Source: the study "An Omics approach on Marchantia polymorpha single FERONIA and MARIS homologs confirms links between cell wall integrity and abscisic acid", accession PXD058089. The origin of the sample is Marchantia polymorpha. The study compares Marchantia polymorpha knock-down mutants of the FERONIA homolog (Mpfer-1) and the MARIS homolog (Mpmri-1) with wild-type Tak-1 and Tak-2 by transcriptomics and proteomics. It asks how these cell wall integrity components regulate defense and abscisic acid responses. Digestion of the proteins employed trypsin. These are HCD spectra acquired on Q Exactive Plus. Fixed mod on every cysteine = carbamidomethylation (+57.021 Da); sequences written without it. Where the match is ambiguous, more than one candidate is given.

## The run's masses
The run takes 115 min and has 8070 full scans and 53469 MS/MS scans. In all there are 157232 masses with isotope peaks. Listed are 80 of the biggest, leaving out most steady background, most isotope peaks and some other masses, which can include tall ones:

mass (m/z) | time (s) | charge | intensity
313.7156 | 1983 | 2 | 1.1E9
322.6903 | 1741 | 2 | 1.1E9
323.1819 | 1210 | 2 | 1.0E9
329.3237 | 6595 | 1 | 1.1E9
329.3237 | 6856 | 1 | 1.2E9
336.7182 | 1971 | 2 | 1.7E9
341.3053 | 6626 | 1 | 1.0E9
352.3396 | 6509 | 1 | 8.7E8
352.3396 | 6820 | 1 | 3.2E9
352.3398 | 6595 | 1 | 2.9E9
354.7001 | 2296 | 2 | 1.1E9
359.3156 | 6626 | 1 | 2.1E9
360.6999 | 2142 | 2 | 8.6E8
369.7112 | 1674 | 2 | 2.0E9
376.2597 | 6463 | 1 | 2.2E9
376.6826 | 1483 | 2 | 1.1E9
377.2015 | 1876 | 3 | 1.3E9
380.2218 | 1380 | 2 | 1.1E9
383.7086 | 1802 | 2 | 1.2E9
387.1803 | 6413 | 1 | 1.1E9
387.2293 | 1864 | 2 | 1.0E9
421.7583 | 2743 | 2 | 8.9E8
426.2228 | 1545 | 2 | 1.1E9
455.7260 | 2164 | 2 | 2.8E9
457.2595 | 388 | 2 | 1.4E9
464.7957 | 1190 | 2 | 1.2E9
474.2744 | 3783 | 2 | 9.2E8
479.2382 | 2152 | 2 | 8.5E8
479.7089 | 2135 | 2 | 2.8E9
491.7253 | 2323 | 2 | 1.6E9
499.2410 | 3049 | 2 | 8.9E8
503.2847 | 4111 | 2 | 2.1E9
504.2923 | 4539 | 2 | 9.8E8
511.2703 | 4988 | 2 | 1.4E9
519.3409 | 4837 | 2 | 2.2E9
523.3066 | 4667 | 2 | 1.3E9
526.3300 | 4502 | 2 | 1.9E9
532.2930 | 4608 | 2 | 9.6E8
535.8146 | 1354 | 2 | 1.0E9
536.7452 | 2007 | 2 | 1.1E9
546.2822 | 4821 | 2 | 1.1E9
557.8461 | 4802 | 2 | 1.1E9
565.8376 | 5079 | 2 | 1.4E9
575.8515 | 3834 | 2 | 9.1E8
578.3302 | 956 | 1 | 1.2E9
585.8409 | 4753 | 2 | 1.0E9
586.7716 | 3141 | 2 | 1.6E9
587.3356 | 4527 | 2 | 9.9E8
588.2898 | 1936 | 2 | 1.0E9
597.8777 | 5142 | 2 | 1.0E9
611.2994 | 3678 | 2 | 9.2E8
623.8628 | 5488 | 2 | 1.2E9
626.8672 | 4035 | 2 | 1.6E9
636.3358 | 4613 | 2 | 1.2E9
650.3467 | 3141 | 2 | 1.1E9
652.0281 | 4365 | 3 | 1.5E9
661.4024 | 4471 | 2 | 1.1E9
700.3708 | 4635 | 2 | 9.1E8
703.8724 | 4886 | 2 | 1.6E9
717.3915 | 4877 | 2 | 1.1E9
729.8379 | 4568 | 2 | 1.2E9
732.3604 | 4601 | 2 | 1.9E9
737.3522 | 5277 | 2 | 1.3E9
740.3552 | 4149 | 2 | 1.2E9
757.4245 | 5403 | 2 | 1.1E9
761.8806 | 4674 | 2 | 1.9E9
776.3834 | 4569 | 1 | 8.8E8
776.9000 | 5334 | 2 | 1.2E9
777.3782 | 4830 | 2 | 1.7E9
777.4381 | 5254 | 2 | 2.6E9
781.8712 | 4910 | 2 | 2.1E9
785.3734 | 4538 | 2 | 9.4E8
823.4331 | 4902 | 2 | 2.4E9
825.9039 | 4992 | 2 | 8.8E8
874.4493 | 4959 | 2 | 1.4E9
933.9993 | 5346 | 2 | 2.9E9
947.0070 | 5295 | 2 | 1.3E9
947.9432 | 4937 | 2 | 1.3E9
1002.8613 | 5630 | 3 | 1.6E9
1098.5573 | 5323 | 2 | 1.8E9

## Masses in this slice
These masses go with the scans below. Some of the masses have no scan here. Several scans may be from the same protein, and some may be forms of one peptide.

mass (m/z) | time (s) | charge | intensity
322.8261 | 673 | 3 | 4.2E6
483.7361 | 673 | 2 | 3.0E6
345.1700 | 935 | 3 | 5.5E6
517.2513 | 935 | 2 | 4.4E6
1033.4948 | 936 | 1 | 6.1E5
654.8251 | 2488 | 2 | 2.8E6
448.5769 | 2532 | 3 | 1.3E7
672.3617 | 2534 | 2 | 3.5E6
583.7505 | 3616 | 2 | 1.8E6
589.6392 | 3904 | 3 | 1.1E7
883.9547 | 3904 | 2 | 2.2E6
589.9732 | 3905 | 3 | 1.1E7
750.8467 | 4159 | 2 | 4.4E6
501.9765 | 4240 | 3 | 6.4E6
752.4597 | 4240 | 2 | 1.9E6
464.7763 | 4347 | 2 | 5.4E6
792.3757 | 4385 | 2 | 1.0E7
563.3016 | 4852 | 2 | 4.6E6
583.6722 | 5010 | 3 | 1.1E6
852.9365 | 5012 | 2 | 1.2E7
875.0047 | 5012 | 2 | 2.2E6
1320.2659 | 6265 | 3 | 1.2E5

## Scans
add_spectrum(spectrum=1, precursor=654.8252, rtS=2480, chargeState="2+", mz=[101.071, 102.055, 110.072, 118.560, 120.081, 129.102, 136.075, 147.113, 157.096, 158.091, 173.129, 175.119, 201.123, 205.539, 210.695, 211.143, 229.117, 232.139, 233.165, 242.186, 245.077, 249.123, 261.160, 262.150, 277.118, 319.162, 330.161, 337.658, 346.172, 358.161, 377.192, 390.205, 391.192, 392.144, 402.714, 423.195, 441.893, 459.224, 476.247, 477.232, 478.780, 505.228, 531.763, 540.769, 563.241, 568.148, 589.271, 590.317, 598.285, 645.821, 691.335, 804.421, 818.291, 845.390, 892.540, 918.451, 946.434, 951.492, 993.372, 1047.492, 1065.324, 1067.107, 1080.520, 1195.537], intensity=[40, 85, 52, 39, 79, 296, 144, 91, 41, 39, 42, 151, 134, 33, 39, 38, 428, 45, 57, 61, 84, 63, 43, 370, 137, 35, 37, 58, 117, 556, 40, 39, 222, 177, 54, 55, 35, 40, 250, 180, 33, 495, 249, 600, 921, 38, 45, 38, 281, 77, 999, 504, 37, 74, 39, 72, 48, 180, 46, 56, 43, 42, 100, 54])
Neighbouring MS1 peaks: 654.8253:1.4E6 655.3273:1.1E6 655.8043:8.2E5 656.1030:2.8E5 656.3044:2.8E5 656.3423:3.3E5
Annotation:
* 175.119 = y1
* 262.150 = y2
* 391.192 = y3
* 563.241 = y5
* 691.335 = y6
* 346.172 = y6++
* 804.421 = y7
* 402.714 = y7++
* 951.492 = y8
* 476.247 = y8++
* 1080.520 = y9
* 540.769 = y9++
* 598.285 = y10++
* 229.117 = b2
* 358.161 = b3
* 505.228 = b4
* 918.451 = b8
* 1047.492 = b9
* 158.091 = y1-NH3
* 337.658 = y6-NH3++
* 531.763 = y9-H2O++
* 589.271 = y10-H2O++
* 201.123 = a2
* 330.161 = a3
* 477.232 = a4
* 645.821 = precursor-H2O++
* 233.165 = int. FI-CO
* 242.186 = int. IK
* 245.077 = int. DE
* 249.123 = int. EF-CO
* 261.160 = int. FI
* 277.118 = int. EF
* 392.144 = int. DEF
* 102.055 = immonium E
* 120.081 = immonium F
Ranked matches: {"LDEFIKGDESR": "99%"}
Protein: Vacuolar protein sorting-associated protein 11 homolog (Mp_3g04110, A0AAF6AX99)

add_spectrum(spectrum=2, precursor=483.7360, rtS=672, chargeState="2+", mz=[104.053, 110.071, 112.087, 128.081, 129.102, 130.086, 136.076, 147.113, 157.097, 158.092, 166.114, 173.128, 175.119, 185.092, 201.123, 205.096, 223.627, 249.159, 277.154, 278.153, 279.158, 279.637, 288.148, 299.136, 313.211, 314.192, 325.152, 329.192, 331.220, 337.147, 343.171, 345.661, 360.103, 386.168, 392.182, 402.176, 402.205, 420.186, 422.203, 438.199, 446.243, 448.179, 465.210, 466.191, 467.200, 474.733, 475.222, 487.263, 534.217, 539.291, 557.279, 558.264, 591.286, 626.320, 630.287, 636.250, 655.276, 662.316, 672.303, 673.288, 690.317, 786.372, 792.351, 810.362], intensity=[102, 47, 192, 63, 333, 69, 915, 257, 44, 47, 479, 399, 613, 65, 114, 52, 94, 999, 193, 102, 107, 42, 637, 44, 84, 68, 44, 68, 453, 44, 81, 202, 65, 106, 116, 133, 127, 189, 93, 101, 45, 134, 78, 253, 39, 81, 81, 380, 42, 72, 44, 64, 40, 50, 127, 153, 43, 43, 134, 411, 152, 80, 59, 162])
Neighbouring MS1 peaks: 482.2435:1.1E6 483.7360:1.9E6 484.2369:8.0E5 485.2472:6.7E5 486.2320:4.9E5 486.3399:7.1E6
Annotation:
* 175.119 = y1
* 331.220 = y2
* 446.243 = y3
* 288.148 = y4++
* 690.317 = y5
* 345.661 = y5++
* 402.205 = y6++
* 277.154 = b2
* 392.182 = b3
* 636.250 = b5
* 792.351 = b6
* 158.092 = y1-NH3
* 313.211 = y2-H2O
* 314.192 = y2-NH3
* 557.279 = y4-H2O
* 558.264 = y4-NH3
* 279.637 = y4-NH3++
* 672.303 = y5-H2O
* 673.288 = y5-NH3
* 337.147 = y5-NH3++
* 786.372 = y6-NH3
* 249.159 = a2
* 474.733 = precursor-H2O++
* 475.222 = precursor-NH3++
* 360.103 = int. DED
* 112.087 = immonium R-NH3
* 136.076 = immonium Y
Ranked matches: {"YIDEDRR": "99%"}
Protein: Vacuolar protein sorting-associated protein 11 homolog (Mp_3g04110, A0AAF6AX99)

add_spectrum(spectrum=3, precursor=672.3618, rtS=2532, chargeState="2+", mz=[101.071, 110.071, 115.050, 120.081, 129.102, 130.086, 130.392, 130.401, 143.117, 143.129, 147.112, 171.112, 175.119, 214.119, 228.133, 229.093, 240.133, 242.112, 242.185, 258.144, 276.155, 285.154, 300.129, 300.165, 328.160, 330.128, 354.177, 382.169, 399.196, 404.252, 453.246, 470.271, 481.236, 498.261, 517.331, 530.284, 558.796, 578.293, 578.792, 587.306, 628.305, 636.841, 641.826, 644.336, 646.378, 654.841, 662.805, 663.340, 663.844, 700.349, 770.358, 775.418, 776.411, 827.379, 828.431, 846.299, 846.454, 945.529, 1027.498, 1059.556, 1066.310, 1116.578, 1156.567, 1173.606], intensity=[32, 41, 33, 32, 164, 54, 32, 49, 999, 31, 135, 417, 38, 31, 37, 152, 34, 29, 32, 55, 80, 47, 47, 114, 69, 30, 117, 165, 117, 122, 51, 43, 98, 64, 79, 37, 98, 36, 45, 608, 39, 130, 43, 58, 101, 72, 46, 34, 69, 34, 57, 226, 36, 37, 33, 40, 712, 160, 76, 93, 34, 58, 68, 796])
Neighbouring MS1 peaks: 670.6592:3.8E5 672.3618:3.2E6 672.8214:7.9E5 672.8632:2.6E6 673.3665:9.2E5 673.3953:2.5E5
Annotation:
* 147.112 = y1
* 276.155 = y2
* 404.252 = y3
* 517.331 = y4
* 646.378 = y5
* 775.418 = y6
* 846.454 = y7
* 945.529 = y8
* 1059.556 = y9
* 530.284 = y9++
* 1116.578 = y10
* 558.796 = y10++
* 1173.606 = y11
* 587.306 = y11++
* 636.841 = y12++
* 171.112 = b2
* 228.133 = b3
* 285.154 = b4
* 399.196 = b5
* 498.261 = b6
* 827.379 = b9
* 129.102 = y1-H2O
* 130.086 = y1-NH3
* 258.144 = y2-H2O
* 1156.567 = y11-NH3
* 578.293 = y11-H2O++
* 578.792 = y11-NH3++
* 382.169 = b5-NH3
* 481.236 = b6-NH3
* 143.117 = a2
* 470.271 = a6
* 663.844 = precursor-NH3++
* 115.050 = int. GG
* 214.119 = int. NV
* 229.093 = int. GGN
* 242.185 = int. LK
* 328.160 = int. VGGN
* 330.128 = int. AEE
Ranked matches: {"AVGGNVAEELKEK": "99%"}
Protein: Vacuolar protein sorting-associated protein 11 homolog (Mp_3g04110, A0AAF6AX99)

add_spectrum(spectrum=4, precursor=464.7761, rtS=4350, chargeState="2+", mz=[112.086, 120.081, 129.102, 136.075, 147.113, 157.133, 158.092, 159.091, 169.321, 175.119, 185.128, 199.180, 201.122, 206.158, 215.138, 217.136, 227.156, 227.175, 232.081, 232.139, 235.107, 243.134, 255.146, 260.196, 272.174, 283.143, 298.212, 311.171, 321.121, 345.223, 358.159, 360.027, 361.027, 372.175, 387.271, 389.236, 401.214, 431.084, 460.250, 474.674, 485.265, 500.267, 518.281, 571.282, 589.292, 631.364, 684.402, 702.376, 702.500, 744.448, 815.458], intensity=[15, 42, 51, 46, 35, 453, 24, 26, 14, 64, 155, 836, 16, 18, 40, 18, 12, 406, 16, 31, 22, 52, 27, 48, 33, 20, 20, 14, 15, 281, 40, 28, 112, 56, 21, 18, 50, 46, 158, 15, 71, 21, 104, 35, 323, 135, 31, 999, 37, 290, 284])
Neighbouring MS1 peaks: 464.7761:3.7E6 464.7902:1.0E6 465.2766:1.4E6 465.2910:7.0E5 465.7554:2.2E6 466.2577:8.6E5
Annotation:
* 175.119 = y1
* 232.139 = y2
* 345.223 = y3
* 460.250 = y4
* 589.292 = y5
* 702.376 = y6
* 815.458 = y7
* 227.175 = b2
* 158.092 = y1-NH3
* 571.282 = y5-H2O
* 199.180 = a2
* 215.138 = int. LE-CO
* 243.134 = int. LE
* 358.159 = int. LED
* 112.086 = immonium R-NH3
Ranked matches: {"ILLEDLGR": "99%"}
Protein: Vacuolar protein sorting-associated protein 11 homolog (Mp_3g04110, A0AAF6AX99)

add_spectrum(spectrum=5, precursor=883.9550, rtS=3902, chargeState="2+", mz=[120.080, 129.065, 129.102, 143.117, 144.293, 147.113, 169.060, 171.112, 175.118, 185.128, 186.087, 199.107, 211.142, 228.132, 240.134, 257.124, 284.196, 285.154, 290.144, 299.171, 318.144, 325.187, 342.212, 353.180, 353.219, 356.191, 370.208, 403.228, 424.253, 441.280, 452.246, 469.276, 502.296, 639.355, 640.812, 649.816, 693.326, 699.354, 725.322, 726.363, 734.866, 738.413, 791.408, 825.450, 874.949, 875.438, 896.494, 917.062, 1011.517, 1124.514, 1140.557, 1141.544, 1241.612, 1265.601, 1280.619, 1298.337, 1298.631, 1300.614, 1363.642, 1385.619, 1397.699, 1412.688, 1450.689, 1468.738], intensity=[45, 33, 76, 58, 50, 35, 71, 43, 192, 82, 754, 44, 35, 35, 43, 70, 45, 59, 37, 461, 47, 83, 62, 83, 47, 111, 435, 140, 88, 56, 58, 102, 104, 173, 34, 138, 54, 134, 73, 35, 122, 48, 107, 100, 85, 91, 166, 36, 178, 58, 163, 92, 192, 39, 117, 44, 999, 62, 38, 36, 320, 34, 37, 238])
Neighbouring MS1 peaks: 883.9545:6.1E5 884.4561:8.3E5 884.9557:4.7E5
Annotation:
* 175.118 = y1
* 290.144 = y2
* 403.228 = y3
* 502.296 = y4
* 639.355 = y5
* 738.413 = y6
* 825.450 = y7
* 896.494 = y8
* 1011.517 = y9
* 1140.557 = y10
* 1241.612 = y11
* 1298.631 = y12
* 649.816 = y12++
* 1397.699 = y13
* 699.354 = y13++
* 1468.738 = y14
* 734.866 = y14++
* 791.408 = y15++
* 186.087 = b2
* 299.171 = b3
* 370.208 = b4
* 469.276 = b5
* 1265.601 = b13
* 1280.619 = y12-H2O
* 640.812 = y12-H2O++
* 726.363 = y14-NH3++
* 169.060 = b2-NH3
* 353.180 = b4-NH3
* 452.246 = b5-NH3
* 342.212 = a4
* 441.280 = a5
* 874.949 = precursor-H2O++
* 875.438 = precursor-NH3++
* 143.117 = int. AV-CO
* 171.112 = int. AV
* 185.128 = int. IA
* 228.132 = int. AVG
* 284.196 = int. IAV
Ranked matches: {"GQIAVGTEDASVHVLDR": "99%"}
Protein: Vacuolar protein sorting-associated protein 11 homolog (Mp_3g04110, A0AAF6AX99)

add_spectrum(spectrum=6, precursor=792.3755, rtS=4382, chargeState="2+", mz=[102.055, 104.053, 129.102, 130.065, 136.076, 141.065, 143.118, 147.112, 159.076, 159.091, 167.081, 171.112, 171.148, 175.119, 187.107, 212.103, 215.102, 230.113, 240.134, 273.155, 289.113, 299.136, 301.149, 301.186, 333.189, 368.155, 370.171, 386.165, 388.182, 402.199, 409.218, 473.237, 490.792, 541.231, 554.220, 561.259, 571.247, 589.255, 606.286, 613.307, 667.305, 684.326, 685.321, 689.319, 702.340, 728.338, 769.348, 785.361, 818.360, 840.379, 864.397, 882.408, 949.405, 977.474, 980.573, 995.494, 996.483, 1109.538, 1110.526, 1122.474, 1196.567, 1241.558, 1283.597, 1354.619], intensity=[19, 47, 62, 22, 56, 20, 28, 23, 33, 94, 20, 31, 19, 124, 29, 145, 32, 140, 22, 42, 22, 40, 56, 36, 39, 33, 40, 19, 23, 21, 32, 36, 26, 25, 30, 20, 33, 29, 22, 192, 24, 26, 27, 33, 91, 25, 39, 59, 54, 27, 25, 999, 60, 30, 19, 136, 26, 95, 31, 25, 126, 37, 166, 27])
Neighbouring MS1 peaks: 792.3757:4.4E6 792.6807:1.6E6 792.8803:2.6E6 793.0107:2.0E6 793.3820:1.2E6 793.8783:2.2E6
Annotation:
* 175.119 = y1
* 409.218 = y3
* 613.307 = y5
* 728.338 = y6
* 785.361 = y7
* 882.408 = y8
* 995.494 = y9
* 1109.538 = y10
* 1196.567 = y11
* 1283.597 = y12
* 159.076 = b2
* 230.113 = b3
* 301.149 = b4
* 388.182 = b5
* 589.255 = b7
* 702.340 = b8
* 864.397 = y8-H2O
* 977.474 = y9-H2O
* 141.065 = b2-H2O
* 212.103 = b3-H2O
* 370.171 = b5-H2O
* 571.247 = b7-H2O
* 684.326 = b8-H2O
* 685.321 = b8-NH3
* 273.155 = a4
* 289.113 = int. SSN
* 402.199 = int. SSNL
Ranked matches: {"ASAASSNLPGDGFSFR": "99%"}
Protein: peroxidase (AXG93_1054s1650, A0A176WMJ6)
Probable co-eluting peptide: IGEVHEGTATMDWMEQEQER/3 at m/z 792.68, with b2 171.112, y4 561.259, y5 689.319, y6 818.360, y7 949.405

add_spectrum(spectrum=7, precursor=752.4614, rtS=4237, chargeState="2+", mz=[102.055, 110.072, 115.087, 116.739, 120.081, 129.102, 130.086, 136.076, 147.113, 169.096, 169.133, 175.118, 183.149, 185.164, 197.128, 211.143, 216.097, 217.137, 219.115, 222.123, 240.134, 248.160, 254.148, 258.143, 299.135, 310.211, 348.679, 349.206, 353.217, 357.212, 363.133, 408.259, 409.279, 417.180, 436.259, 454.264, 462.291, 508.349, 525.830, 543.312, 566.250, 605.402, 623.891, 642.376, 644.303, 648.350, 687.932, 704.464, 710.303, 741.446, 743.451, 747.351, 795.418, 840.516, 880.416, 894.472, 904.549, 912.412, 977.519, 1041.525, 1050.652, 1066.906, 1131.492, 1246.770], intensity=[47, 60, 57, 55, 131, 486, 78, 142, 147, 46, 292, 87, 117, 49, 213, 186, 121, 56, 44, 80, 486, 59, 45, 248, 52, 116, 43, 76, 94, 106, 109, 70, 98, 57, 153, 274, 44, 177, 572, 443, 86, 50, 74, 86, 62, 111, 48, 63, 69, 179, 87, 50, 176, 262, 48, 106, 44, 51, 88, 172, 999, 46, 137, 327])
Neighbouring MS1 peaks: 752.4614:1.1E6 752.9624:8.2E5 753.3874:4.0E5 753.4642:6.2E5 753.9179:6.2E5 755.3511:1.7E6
Annotation:
* 147.113 = y1
* 543.312 = y5
* 642.376 = y6
* 741.446 = y7
* 840.516 = y8
* 1050.652 = y10
* 525.830 = y10++
* 1246.770 = y12
* 623.891 = y12++
* 687.932 = y13++
* 258.143 = b2
* 454.264 = b4
* 129.102 = y1-H2O
* 130.086 = y1-NH3
* 357.212 = y3-H2O
* 240.134 = b2-H2O
* 436.259 = b4-H2O
* 102.055 = a1
* 743.451 = precursor-H2O++
* 169.096 = int. PA
* 169.133 = int. PV-CO
* 183.149 = int. PI-CO
* 197.128 = int. PV
* 211.143 = int. PI
* 310.211 = int. VPI
* 409.279 = int. VPIV
* 508.349 = int. PIVVV
* 605.402 = int. PVPIVV
Ranked matches: {"EKPVPIVVVPAVEK": "99%"}
Protein: Vacuolar protein sorting-associated protein 11 homolog (Mp_3g04110, A0AAF6AX99)
Probable co-eluting peptide: TNM(ox)VM(ox)VFGEITTK/2 at m/z 751.87, with b2 216.097, y2 248.160, y3 349.206, b3 363.133, y4 462.291, y6 648.350, y7 795.418, y9 1041.525

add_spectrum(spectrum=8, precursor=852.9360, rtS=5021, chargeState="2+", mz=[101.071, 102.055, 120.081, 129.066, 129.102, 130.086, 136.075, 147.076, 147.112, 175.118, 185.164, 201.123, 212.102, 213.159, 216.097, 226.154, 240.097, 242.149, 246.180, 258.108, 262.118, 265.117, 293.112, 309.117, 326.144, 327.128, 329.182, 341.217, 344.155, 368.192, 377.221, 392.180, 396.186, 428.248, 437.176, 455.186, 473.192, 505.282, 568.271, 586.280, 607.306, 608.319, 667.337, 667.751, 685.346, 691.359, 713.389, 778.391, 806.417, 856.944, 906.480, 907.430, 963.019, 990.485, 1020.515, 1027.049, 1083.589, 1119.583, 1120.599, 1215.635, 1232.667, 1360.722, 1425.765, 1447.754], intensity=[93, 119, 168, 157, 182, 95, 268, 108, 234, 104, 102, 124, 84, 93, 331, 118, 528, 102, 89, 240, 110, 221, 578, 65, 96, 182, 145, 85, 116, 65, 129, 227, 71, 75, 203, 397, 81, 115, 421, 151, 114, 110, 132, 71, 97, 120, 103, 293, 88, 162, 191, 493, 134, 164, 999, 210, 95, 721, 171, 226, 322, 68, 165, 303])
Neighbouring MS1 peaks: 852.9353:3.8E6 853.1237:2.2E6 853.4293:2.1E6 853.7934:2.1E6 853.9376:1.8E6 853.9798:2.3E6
Annotation:
* 147.112 = y1
* 246.180 = y2
* 377.221 = y3
* 505.282 = y4
* 691.359 = y5
* 778.391 = y6
* 907.430 = y7
* 1020.515 = y8
* 1119.583 = y9
* 1232.667 = y10
* 1360.722 = y11
* 1447.754 = y12
* 258.108 = b2
* 473.192 = b4
* 586.280 = b5
* 685.346 = b6
* 129.102 = y1-H2O
* 130.086 = y1-NH3
* 1215.635 = y10-NH3
* 608.319 = y10-NH3++
* 240.097 = b2-H2O
* 327.128 = b3-H2O
* 455.186 = b4-H2O
* 568.271 = b5-H2O
* 667.337 = b6-H2O
* 102.055 = a1
* 185.164 = int. LV-CO
* 213.159 = int. LV
* 216.097 = int. QS
* 242.149 = int. QL
* 326.144 = int. QSQ-H2O
* 329.182 = int. SQL
* 341.217 = int. QLV
* 344.155 = int. QSQ
* 428.248 = int. SQLV
* 101.071 = immonium Q
Ranked matches: {"EQSQLVIESWQMVK": "99%"}
Protein: Globin domain-containing protein (AXG93_1112s1240, A0A176WAI3)

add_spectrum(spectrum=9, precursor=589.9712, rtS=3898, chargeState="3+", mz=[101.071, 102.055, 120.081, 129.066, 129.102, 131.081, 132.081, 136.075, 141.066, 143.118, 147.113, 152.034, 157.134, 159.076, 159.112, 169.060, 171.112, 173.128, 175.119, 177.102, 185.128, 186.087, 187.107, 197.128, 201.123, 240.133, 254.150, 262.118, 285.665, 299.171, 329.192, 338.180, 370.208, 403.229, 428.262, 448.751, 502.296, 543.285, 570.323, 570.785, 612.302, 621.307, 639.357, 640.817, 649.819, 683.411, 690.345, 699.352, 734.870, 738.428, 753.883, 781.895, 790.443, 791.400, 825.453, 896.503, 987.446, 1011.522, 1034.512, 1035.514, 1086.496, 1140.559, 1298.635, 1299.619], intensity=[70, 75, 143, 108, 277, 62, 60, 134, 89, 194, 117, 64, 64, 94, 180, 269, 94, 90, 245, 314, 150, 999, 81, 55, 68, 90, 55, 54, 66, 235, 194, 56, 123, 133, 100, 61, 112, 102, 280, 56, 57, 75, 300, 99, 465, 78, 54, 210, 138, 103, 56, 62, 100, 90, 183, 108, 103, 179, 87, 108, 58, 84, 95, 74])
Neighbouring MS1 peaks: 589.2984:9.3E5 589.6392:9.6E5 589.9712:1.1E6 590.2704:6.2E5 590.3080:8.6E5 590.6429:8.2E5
Annotation:
* 175.119 = y1
* 403.229 = y3
* 502.296 = y4
* 639.357 = y5
* 738.428 = y6
* 825.453 = y7
* 896.503 = y8
* 448.751 = y8++
* 1011.522 = y9
* 1140.559 = y10
* 570.785 = y10++
* 621.307 = y11++
* 1298.635 = y12
* 649.819 = y12++
* 699.352 = y13++
* 734.870 = y14++
* 186.087 = b2
* 299.171 = b3
* 370.208 = b4
* 612.302 = y11-H2O++
* 640.817 = y12-H2O++
* 690.345 = y13-H2O++
* 169.060 = b2-NH3
* 131.081 = int. GT-CO
* 141.066 = int. GT-H2O
* 143.118 = int. AV-CO
* 157.134 = int. IA-CO
* 159.076 = int. GT
* 159.112 = int. SV-CO
* 171.112 = int. AV
* 185.128 = int. IA
* 187.107 = int. SV
* 101.071 = immonium Q
* 102.055 = immonium E
Ranked matches: {"GQIAVGTEDASVHVLDR picked at isotope +1": "99%"}
Protein: Vacuolar protein sorting-associated protein 11 homolog (Mp_3g04110, A0AAF6AX99)

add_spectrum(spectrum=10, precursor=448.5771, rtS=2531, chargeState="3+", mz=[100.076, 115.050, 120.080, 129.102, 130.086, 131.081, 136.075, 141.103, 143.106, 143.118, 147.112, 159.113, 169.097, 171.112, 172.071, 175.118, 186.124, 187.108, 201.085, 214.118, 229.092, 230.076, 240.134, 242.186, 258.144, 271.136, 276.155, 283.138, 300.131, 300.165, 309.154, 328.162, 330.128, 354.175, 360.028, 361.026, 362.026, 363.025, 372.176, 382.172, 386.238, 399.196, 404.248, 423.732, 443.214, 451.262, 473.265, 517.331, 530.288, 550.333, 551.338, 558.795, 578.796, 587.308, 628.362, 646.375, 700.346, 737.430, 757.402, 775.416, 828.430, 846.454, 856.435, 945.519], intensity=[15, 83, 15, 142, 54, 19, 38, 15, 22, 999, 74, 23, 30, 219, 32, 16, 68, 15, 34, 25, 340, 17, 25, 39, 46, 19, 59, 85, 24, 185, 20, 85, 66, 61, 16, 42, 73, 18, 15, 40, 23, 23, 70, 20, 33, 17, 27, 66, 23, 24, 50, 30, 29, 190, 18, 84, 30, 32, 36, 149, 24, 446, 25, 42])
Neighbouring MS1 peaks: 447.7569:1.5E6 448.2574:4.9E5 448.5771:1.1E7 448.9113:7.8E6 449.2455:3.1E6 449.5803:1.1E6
The same neutral mass as scan 3, at another charge and at about the same time. Recurring here: scan 3's y4, y5, y6, y7, y8, y9++, y10++ and y11++.
Annotation:
* 147.112 = y1
* 276.155 = y2
* 404.248 = y3
* 517.331 = y4
* 646.375 = y5
* 775.416 = y6
* 846.454 = y7
* 423.732 = y7++
* 945.519 = y8
* 473.265 = y8++
* 530.288 = y9++
* 558.795 = y10++
* 587.308 = y11++
* 171.112 = b2
* 399.196 = b5
* 129.102 = y1-H2O
* 130.086 = y1-NH3
* 258.144 = y2-H2O
* 386.238 = y3-H2O
* 628.362 = y5-H2O
* 757.402 = y6-H2O
* 578.796 = y11-NH3++
* 382.172 = b5-NH3
* 143.118 = a2
* 115.050 = int. GG
* 172.071 = int. GN
* 186.124 = int. NV-CO
* 201.085 = int. AE
* 214.118 = int. NV
* 229.092 = int. GGN
* 242.186 = int. LK
* 328.162 = int. VGGN
* 330.128 = int. AEE
* 372.176 = int. EEL
* 443.214 = int. AEEL
Ranked matches: {"AVGGNVAEELKEK": "99%"}
Protein: Vacuolar protein sorting-associated protein 11 homolog (Mp_3g04110, A0AAF6AX99)

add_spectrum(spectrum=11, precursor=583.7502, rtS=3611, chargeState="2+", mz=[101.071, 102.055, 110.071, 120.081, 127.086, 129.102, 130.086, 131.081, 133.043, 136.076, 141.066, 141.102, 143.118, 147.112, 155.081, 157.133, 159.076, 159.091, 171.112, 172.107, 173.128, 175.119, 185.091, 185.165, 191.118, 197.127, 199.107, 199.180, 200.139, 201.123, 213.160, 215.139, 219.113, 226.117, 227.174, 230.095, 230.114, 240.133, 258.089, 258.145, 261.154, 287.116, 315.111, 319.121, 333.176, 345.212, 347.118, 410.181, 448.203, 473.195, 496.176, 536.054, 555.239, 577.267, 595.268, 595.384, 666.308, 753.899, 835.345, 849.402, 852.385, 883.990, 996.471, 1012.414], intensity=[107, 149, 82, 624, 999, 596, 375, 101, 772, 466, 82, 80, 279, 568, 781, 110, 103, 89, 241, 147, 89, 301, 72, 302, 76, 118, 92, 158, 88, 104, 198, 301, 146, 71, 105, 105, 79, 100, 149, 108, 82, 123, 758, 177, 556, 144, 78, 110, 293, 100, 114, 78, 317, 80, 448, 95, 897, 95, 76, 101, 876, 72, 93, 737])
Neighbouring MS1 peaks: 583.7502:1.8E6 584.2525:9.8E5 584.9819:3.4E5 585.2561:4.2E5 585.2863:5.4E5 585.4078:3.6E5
Annotation:
* 147.112 = y1
* 333.176 = y3
* 448.203 = y4
* 595.268 = y5
* 666.308 = y6
* 852.385 = y7
* 1012.414 = y8
* 555.239 = y9++
* 155.081 = b2
* 315.111 = b3
* 129.102 = y1-H2O
* 130.086 = y1-NH3
* 258.145 = y2-H2O
* 127.086 = a2
* 287.116 = a3
* 191.118 = int. AF-CO
* 219.113 = int. AF
* 230.095 = int. PC-CO
* 258.089 = int. PC
* 319.121 = int. CW-CO
* 347.118 = int. CW
* 102.055 = immonium E
* 120.081 = immonium F
* 133.043 = immonium C(cam)
* 159.091 = immonium W
Ranked matches: {"GPCWAFDGEK": "99%"}
Protein: Vacuolar protein sorting-associated protein 11 homolog (Mp_3g04110, A0AAF6AX99)

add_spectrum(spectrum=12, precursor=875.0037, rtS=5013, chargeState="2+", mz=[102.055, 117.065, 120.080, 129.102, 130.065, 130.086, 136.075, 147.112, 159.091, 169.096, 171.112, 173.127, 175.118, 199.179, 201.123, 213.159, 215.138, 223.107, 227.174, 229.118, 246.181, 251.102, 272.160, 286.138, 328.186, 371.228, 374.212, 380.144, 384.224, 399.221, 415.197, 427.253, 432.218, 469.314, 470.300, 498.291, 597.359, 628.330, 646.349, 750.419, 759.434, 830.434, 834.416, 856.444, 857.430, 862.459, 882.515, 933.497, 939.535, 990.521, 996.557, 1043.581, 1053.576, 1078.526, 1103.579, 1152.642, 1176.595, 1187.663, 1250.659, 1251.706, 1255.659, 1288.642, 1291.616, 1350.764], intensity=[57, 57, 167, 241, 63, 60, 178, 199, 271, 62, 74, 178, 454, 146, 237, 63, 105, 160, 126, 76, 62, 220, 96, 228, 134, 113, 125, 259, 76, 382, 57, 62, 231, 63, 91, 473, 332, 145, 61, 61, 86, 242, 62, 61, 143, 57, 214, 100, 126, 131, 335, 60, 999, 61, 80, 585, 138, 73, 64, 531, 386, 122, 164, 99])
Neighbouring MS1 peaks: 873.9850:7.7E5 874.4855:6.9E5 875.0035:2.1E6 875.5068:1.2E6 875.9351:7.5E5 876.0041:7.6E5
Annotation:
* 175.118 = y1
* 374.212 = y3
* 882.515 = y9
* 939.535 = y10
* 996.557 = y11
* 1053.576 = y12
* 1152.642 = y13
* 1251.706 = y14
* 1350.764 = y15
* 171.112 = b2
* 286.138 = b3
* 399.221 = b4
* 498.291 = b5
* 597.359 = b6
* 1187.663 = b14-H2O
* 371.228 = a4
* 169.096 = int. PA
* 201.123 = int. DL-CO
* 213.159 = int. LV
* 229.118 = int. DL
* 328.186 = int. VDL
* 427.253 = int. VDLV
Ranked matches: {"AVDLVVVGGGPAGLAVAQR": "99%"}
Protein: lycopene beta-cyclase (AXG93_517s1030, A0A176VI81)

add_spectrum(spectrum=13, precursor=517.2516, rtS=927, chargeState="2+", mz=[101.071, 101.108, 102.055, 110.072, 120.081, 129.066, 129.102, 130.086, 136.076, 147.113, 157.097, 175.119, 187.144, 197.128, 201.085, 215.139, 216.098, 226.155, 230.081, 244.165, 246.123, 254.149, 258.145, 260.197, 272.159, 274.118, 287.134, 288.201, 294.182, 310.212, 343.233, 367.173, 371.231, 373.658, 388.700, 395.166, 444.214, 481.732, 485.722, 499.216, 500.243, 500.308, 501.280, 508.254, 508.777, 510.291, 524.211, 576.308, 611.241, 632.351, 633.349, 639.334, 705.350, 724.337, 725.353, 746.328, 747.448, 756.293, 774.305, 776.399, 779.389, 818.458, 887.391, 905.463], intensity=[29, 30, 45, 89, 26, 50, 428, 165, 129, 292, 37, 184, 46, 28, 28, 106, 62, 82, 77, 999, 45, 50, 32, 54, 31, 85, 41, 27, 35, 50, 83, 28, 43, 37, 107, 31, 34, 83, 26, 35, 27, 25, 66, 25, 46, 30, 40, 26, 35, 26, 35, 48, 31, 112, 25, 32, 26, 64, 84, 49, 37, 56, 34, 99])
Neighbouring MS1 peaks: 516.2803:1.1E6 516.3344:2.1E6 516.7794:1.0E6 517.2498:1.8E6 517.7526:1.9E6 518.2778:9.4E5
Annotation:
* 147.113 = y1
* 260.197 = y2
* 510.291 = y4
* 639.334 = y5
* 776.399 = y6
* 388.700 = y6++
* 481.732 = y8++
* 129.066 = b2
* 395.166 = b4
* 524.211 = b5
* 611.241 = b6
* 774.305 = b7
* 887.391 = b8
* 129.102 = y1-H2O
* 130.086 = y1-NH3
* 444.214 = y7-H2O++
* 756.293 = b7-H2O
* 101.071 = a2
* 367.173 = a4
* 101.108 = immonium K
* 102.055 = immonium E
* 110.072 = immonium H
* 136.076 = immonium Y
Ranked matches: {"AGEHESYLK": "99%"}
Protein: Vacuolar protein sorting-associated protein 11 homolog (Mp_3g04110, A0AAF6AX99)

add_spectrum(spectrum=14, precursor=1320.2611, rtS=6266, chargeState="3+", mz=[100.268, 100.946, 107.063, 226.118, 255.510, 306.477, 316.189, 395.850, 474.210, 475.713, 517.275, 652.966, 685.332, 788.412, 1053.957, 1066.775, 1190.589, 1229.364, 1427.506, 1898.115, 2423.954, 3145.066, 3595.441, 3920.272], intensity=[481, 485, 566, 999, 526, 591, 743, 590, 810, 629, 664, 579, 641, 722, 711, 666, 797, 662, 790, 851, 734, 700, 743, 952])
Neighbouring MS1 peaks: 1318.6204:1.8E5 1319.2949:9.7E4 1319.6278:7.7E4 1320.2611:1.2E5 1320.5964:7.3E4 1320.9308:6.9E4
Annotation: no ion series assigned
Ranked matches: unknown

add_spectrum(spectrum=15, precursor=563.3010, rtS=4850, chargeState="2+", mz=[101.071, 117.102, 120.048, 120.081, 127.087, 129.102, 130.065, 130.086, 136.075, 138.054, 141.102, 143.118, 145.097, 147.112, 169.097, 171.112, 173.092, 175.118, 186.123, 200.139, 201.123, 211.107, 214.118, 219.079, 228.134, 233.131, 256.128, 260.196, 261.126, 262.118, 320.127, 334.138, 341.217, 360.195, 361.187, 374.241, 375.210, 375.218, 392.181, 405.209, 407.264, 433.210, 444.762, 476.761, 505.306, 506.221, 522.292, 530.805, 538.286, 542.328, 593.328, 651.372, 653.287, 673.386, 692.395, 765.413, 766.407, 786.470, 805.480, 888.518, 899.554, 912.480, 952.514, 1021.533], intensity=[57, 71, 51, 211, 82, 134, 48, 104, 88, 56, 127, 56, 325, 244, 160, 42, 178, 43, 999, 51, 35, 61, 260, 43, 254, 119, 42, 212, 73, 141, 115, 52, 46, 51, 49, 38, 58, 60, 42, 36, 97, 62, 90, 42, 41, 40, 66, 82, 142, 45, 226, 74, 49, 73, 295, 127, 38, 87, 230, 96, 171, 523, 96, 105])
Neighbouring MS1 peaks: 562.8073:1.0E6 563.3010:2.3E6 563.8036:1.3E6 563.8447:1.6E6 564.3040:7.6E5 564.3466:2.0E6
Annotation:
* 147.112 = y1
* 260.196 = y2
* 538.286 = y4
* 651.372 = y5
* 765.413 = y6
* 912.480 = y7
* 214.118 = b2
* 361.187 = b3
* 129.102 = y1-H2O
* 130.086 = y1-NH3
* 186.123 = a2
* 392.181 = int. IYD
* 506.221 = int. NIYD
* 120.081 = immonium F
* 136.075 = immonium Y
Ranked matches: {"NVFNIYDLK": "99%"}
Protein: Vacuolar protein sorting-associated protein 11 homolog (Mp_3g04110, A0AAF6AX99)
Probable co-eluting peptide: VQLLADINLK/2 at m/z 563.84, with b2 228.134, b3 341.217, y3 374.241, y6 673.386, y7 786.470, y8 899.554

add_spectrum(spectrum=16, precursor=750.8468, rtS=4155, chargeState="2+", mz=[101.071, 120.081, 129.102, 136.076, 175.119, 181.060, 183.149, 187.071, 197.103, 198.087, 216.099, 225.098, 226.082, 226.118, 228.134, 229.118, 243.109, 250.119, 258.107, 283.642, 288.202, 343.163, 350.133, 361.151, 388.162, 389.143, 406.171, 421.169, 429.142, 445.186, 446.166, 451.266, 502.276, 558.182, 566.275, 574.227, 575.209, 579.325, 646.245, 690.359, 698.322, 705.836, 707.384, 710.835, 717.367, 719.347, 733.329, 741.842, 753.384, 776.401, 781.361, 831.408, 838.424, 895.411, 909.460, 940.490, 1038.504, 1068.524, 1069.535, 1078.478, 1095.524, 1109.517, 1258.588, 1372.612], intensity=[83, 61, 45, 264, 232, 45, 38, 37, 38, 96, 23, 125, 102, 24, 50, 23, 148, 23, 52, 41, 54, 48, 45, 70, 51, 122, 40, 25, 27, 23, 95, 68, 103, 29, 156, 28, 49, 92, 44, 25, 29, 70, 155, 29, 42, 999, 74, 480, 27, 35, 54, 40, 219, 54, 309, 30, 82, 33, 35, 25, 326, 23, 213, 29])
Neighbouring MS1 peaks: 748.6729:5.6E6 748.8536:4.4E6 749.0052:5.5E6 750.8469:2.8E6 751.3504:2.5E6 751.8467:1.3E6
Annotation:
* 175.119 = y1
* 288.202 = y2
* 451.266 = y3
* 579.325 = y4
* 707.384 = y5
* 838.424 = y6
* 909.460 = y7
* 1038.504 = y8
* 1095.524 = y9
* 1258.588 = y10
* 243.109 = b2
* 406.171 = b3
* 690.359 = y5-NH3
* 225.098 = b2-H2O
* 226.082 = b2-NH3
* 388.162 = b3-H2O
* 389.143 = b3-NH3
* 445.186 = b4-H2O
* 446.166 = b4-NH3
* 574.227 = b5-H2O
* 575.209 = b5-NH3
* 646.245 = b6-NH3
* 101.071 = a1
* 741.842 = precursor-H2O++
* 187.071 = int. GE
* 258.107 = int. GEA
* 350.133 = int. YGE
* 421.169 = int. YGEA
* 136.076 = immonium Y
Ranked matches: {"QNYGEAMQQYIR": "99%"}
Protein: Vacuolar protein sorting-associated protein 11 homolog (Mp_3g04110, A0AAF6AX99)

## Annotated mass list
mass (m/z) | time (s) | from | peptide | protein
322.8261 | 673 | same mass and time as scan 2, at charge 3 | YIDEDRR | Vacuolar protein sorting-associated protein 11 homolog (A0AAF6AX99)
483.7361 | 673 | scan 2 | YIDEDRR | Vacuolar protein sorting-associated protein 11 homolog (A0AAF6AX99)
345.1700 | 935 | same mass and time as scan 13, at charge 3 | AGEHESYLK | Vacuolar protein sorting-associated protein 11 homolog (A0AAF6AX99)
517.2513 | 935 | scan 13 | AGEHESYLK | Vacuolar protein sorting-associated protein 11 homolog (A0AAF6AX99)
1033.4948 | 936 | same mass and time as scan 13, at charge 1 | AGEHESYLK | Vacuolar protein sorting-associated protein 11 homolog (A0AAF6AX99)
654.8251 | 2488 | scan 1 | LDEFIKGDESR | Vacuolar protein sorting-associated protein 11 homolog (A0AAF6AX99)
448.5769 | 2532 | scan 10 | AVGGNVAEELKEK | Vacuolar protein sorting-associated protein 11 homolog (A0AAF6AX99)
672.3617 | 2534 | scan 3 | AVGGNVAEELKEK | Vacuolar protein sorting-associated protein 11 homolog (A0AAF6AX99)
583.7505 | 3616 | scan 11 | GPCWAFDGEK | Vacuolar protein sorting-associated protein 11 homolog (A0AAF6AX99)
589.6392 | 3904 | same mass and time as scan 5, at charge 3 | GQIAVGTEDASVHVLDR | Vacuolar protein sorting-associated protein 11 homolog (A0AAF6AX99)
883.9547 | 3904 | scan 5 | GQIAVGTEDASVHVLDR | Vacuolar protein sorting-associated protein 11 homolog (A0AAF6AX99)
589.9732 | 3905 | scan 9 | GQIAVGTEDASVHVLDR picked at isotope +1 | Vacuolar protein sorting-associated protein 11 homolog (A0AAF6AX99)
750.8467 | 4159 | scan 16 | QNYGEAMQQYIR | Vacuolar protein sorting-associated protein 11 homolog (A0AAF6AX99)
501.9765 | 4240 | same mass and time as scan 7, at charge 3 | EKPVPIVVVPAVEK | Vacuolar protein sorting-associated protein 11 homolog (A0AAF6AX99)
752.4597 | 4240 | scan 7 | EKPVPIVVVPAVEK | Vacuolar protein sorting-associated protein 11 homolog (A0AAF6AX99)
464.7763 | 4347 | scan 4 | ILLEDLGR | Vacuolar protein sorting-associated protein 11 homolog (A0AAF6AX99)
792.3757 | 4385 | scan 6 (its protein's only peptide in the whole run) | ASAASSNLPGDGFSFR | peroxidase (A0A176WMJ6) (rests on one peptide)
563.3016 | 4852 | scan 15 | NVFNIYDLK | Vacuolar protein sorting-associated protein 11 homolog (A0AAF6AX99)
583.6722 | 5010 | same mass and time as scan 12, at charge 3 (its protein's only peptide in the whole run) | AVDLVVVGGGPAGLAVAQR | lycopene beta-cyclase (A0A176VI81) (rests on one peptide)
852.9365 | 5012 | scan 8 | EQSQLVIESWQMVK | Globin domain-containing protein (A0A176WAI3)
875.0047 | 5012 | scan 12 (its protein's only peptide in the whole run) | AVDLVVVGGGPAGLAVAQR | lycopene beta-cyclase (A0A176VI81) (rests on one peptide)
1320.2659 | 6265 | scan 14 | unknown | -

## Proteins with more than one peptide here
- Scans 1, 2, 3, 4, 5, 7, 9, 10, 11, 13, 15 and 16: 10 peptides of Vacuolar protein sorting-associated protein 11 homolog (Mp_3g04110, A0AAF6AX99). These scans cover residues 14-26, 35-51, 259-268, 291-299, 384-395, 452-462, 493-509, 685-698 and 856-862 of its 998 residues.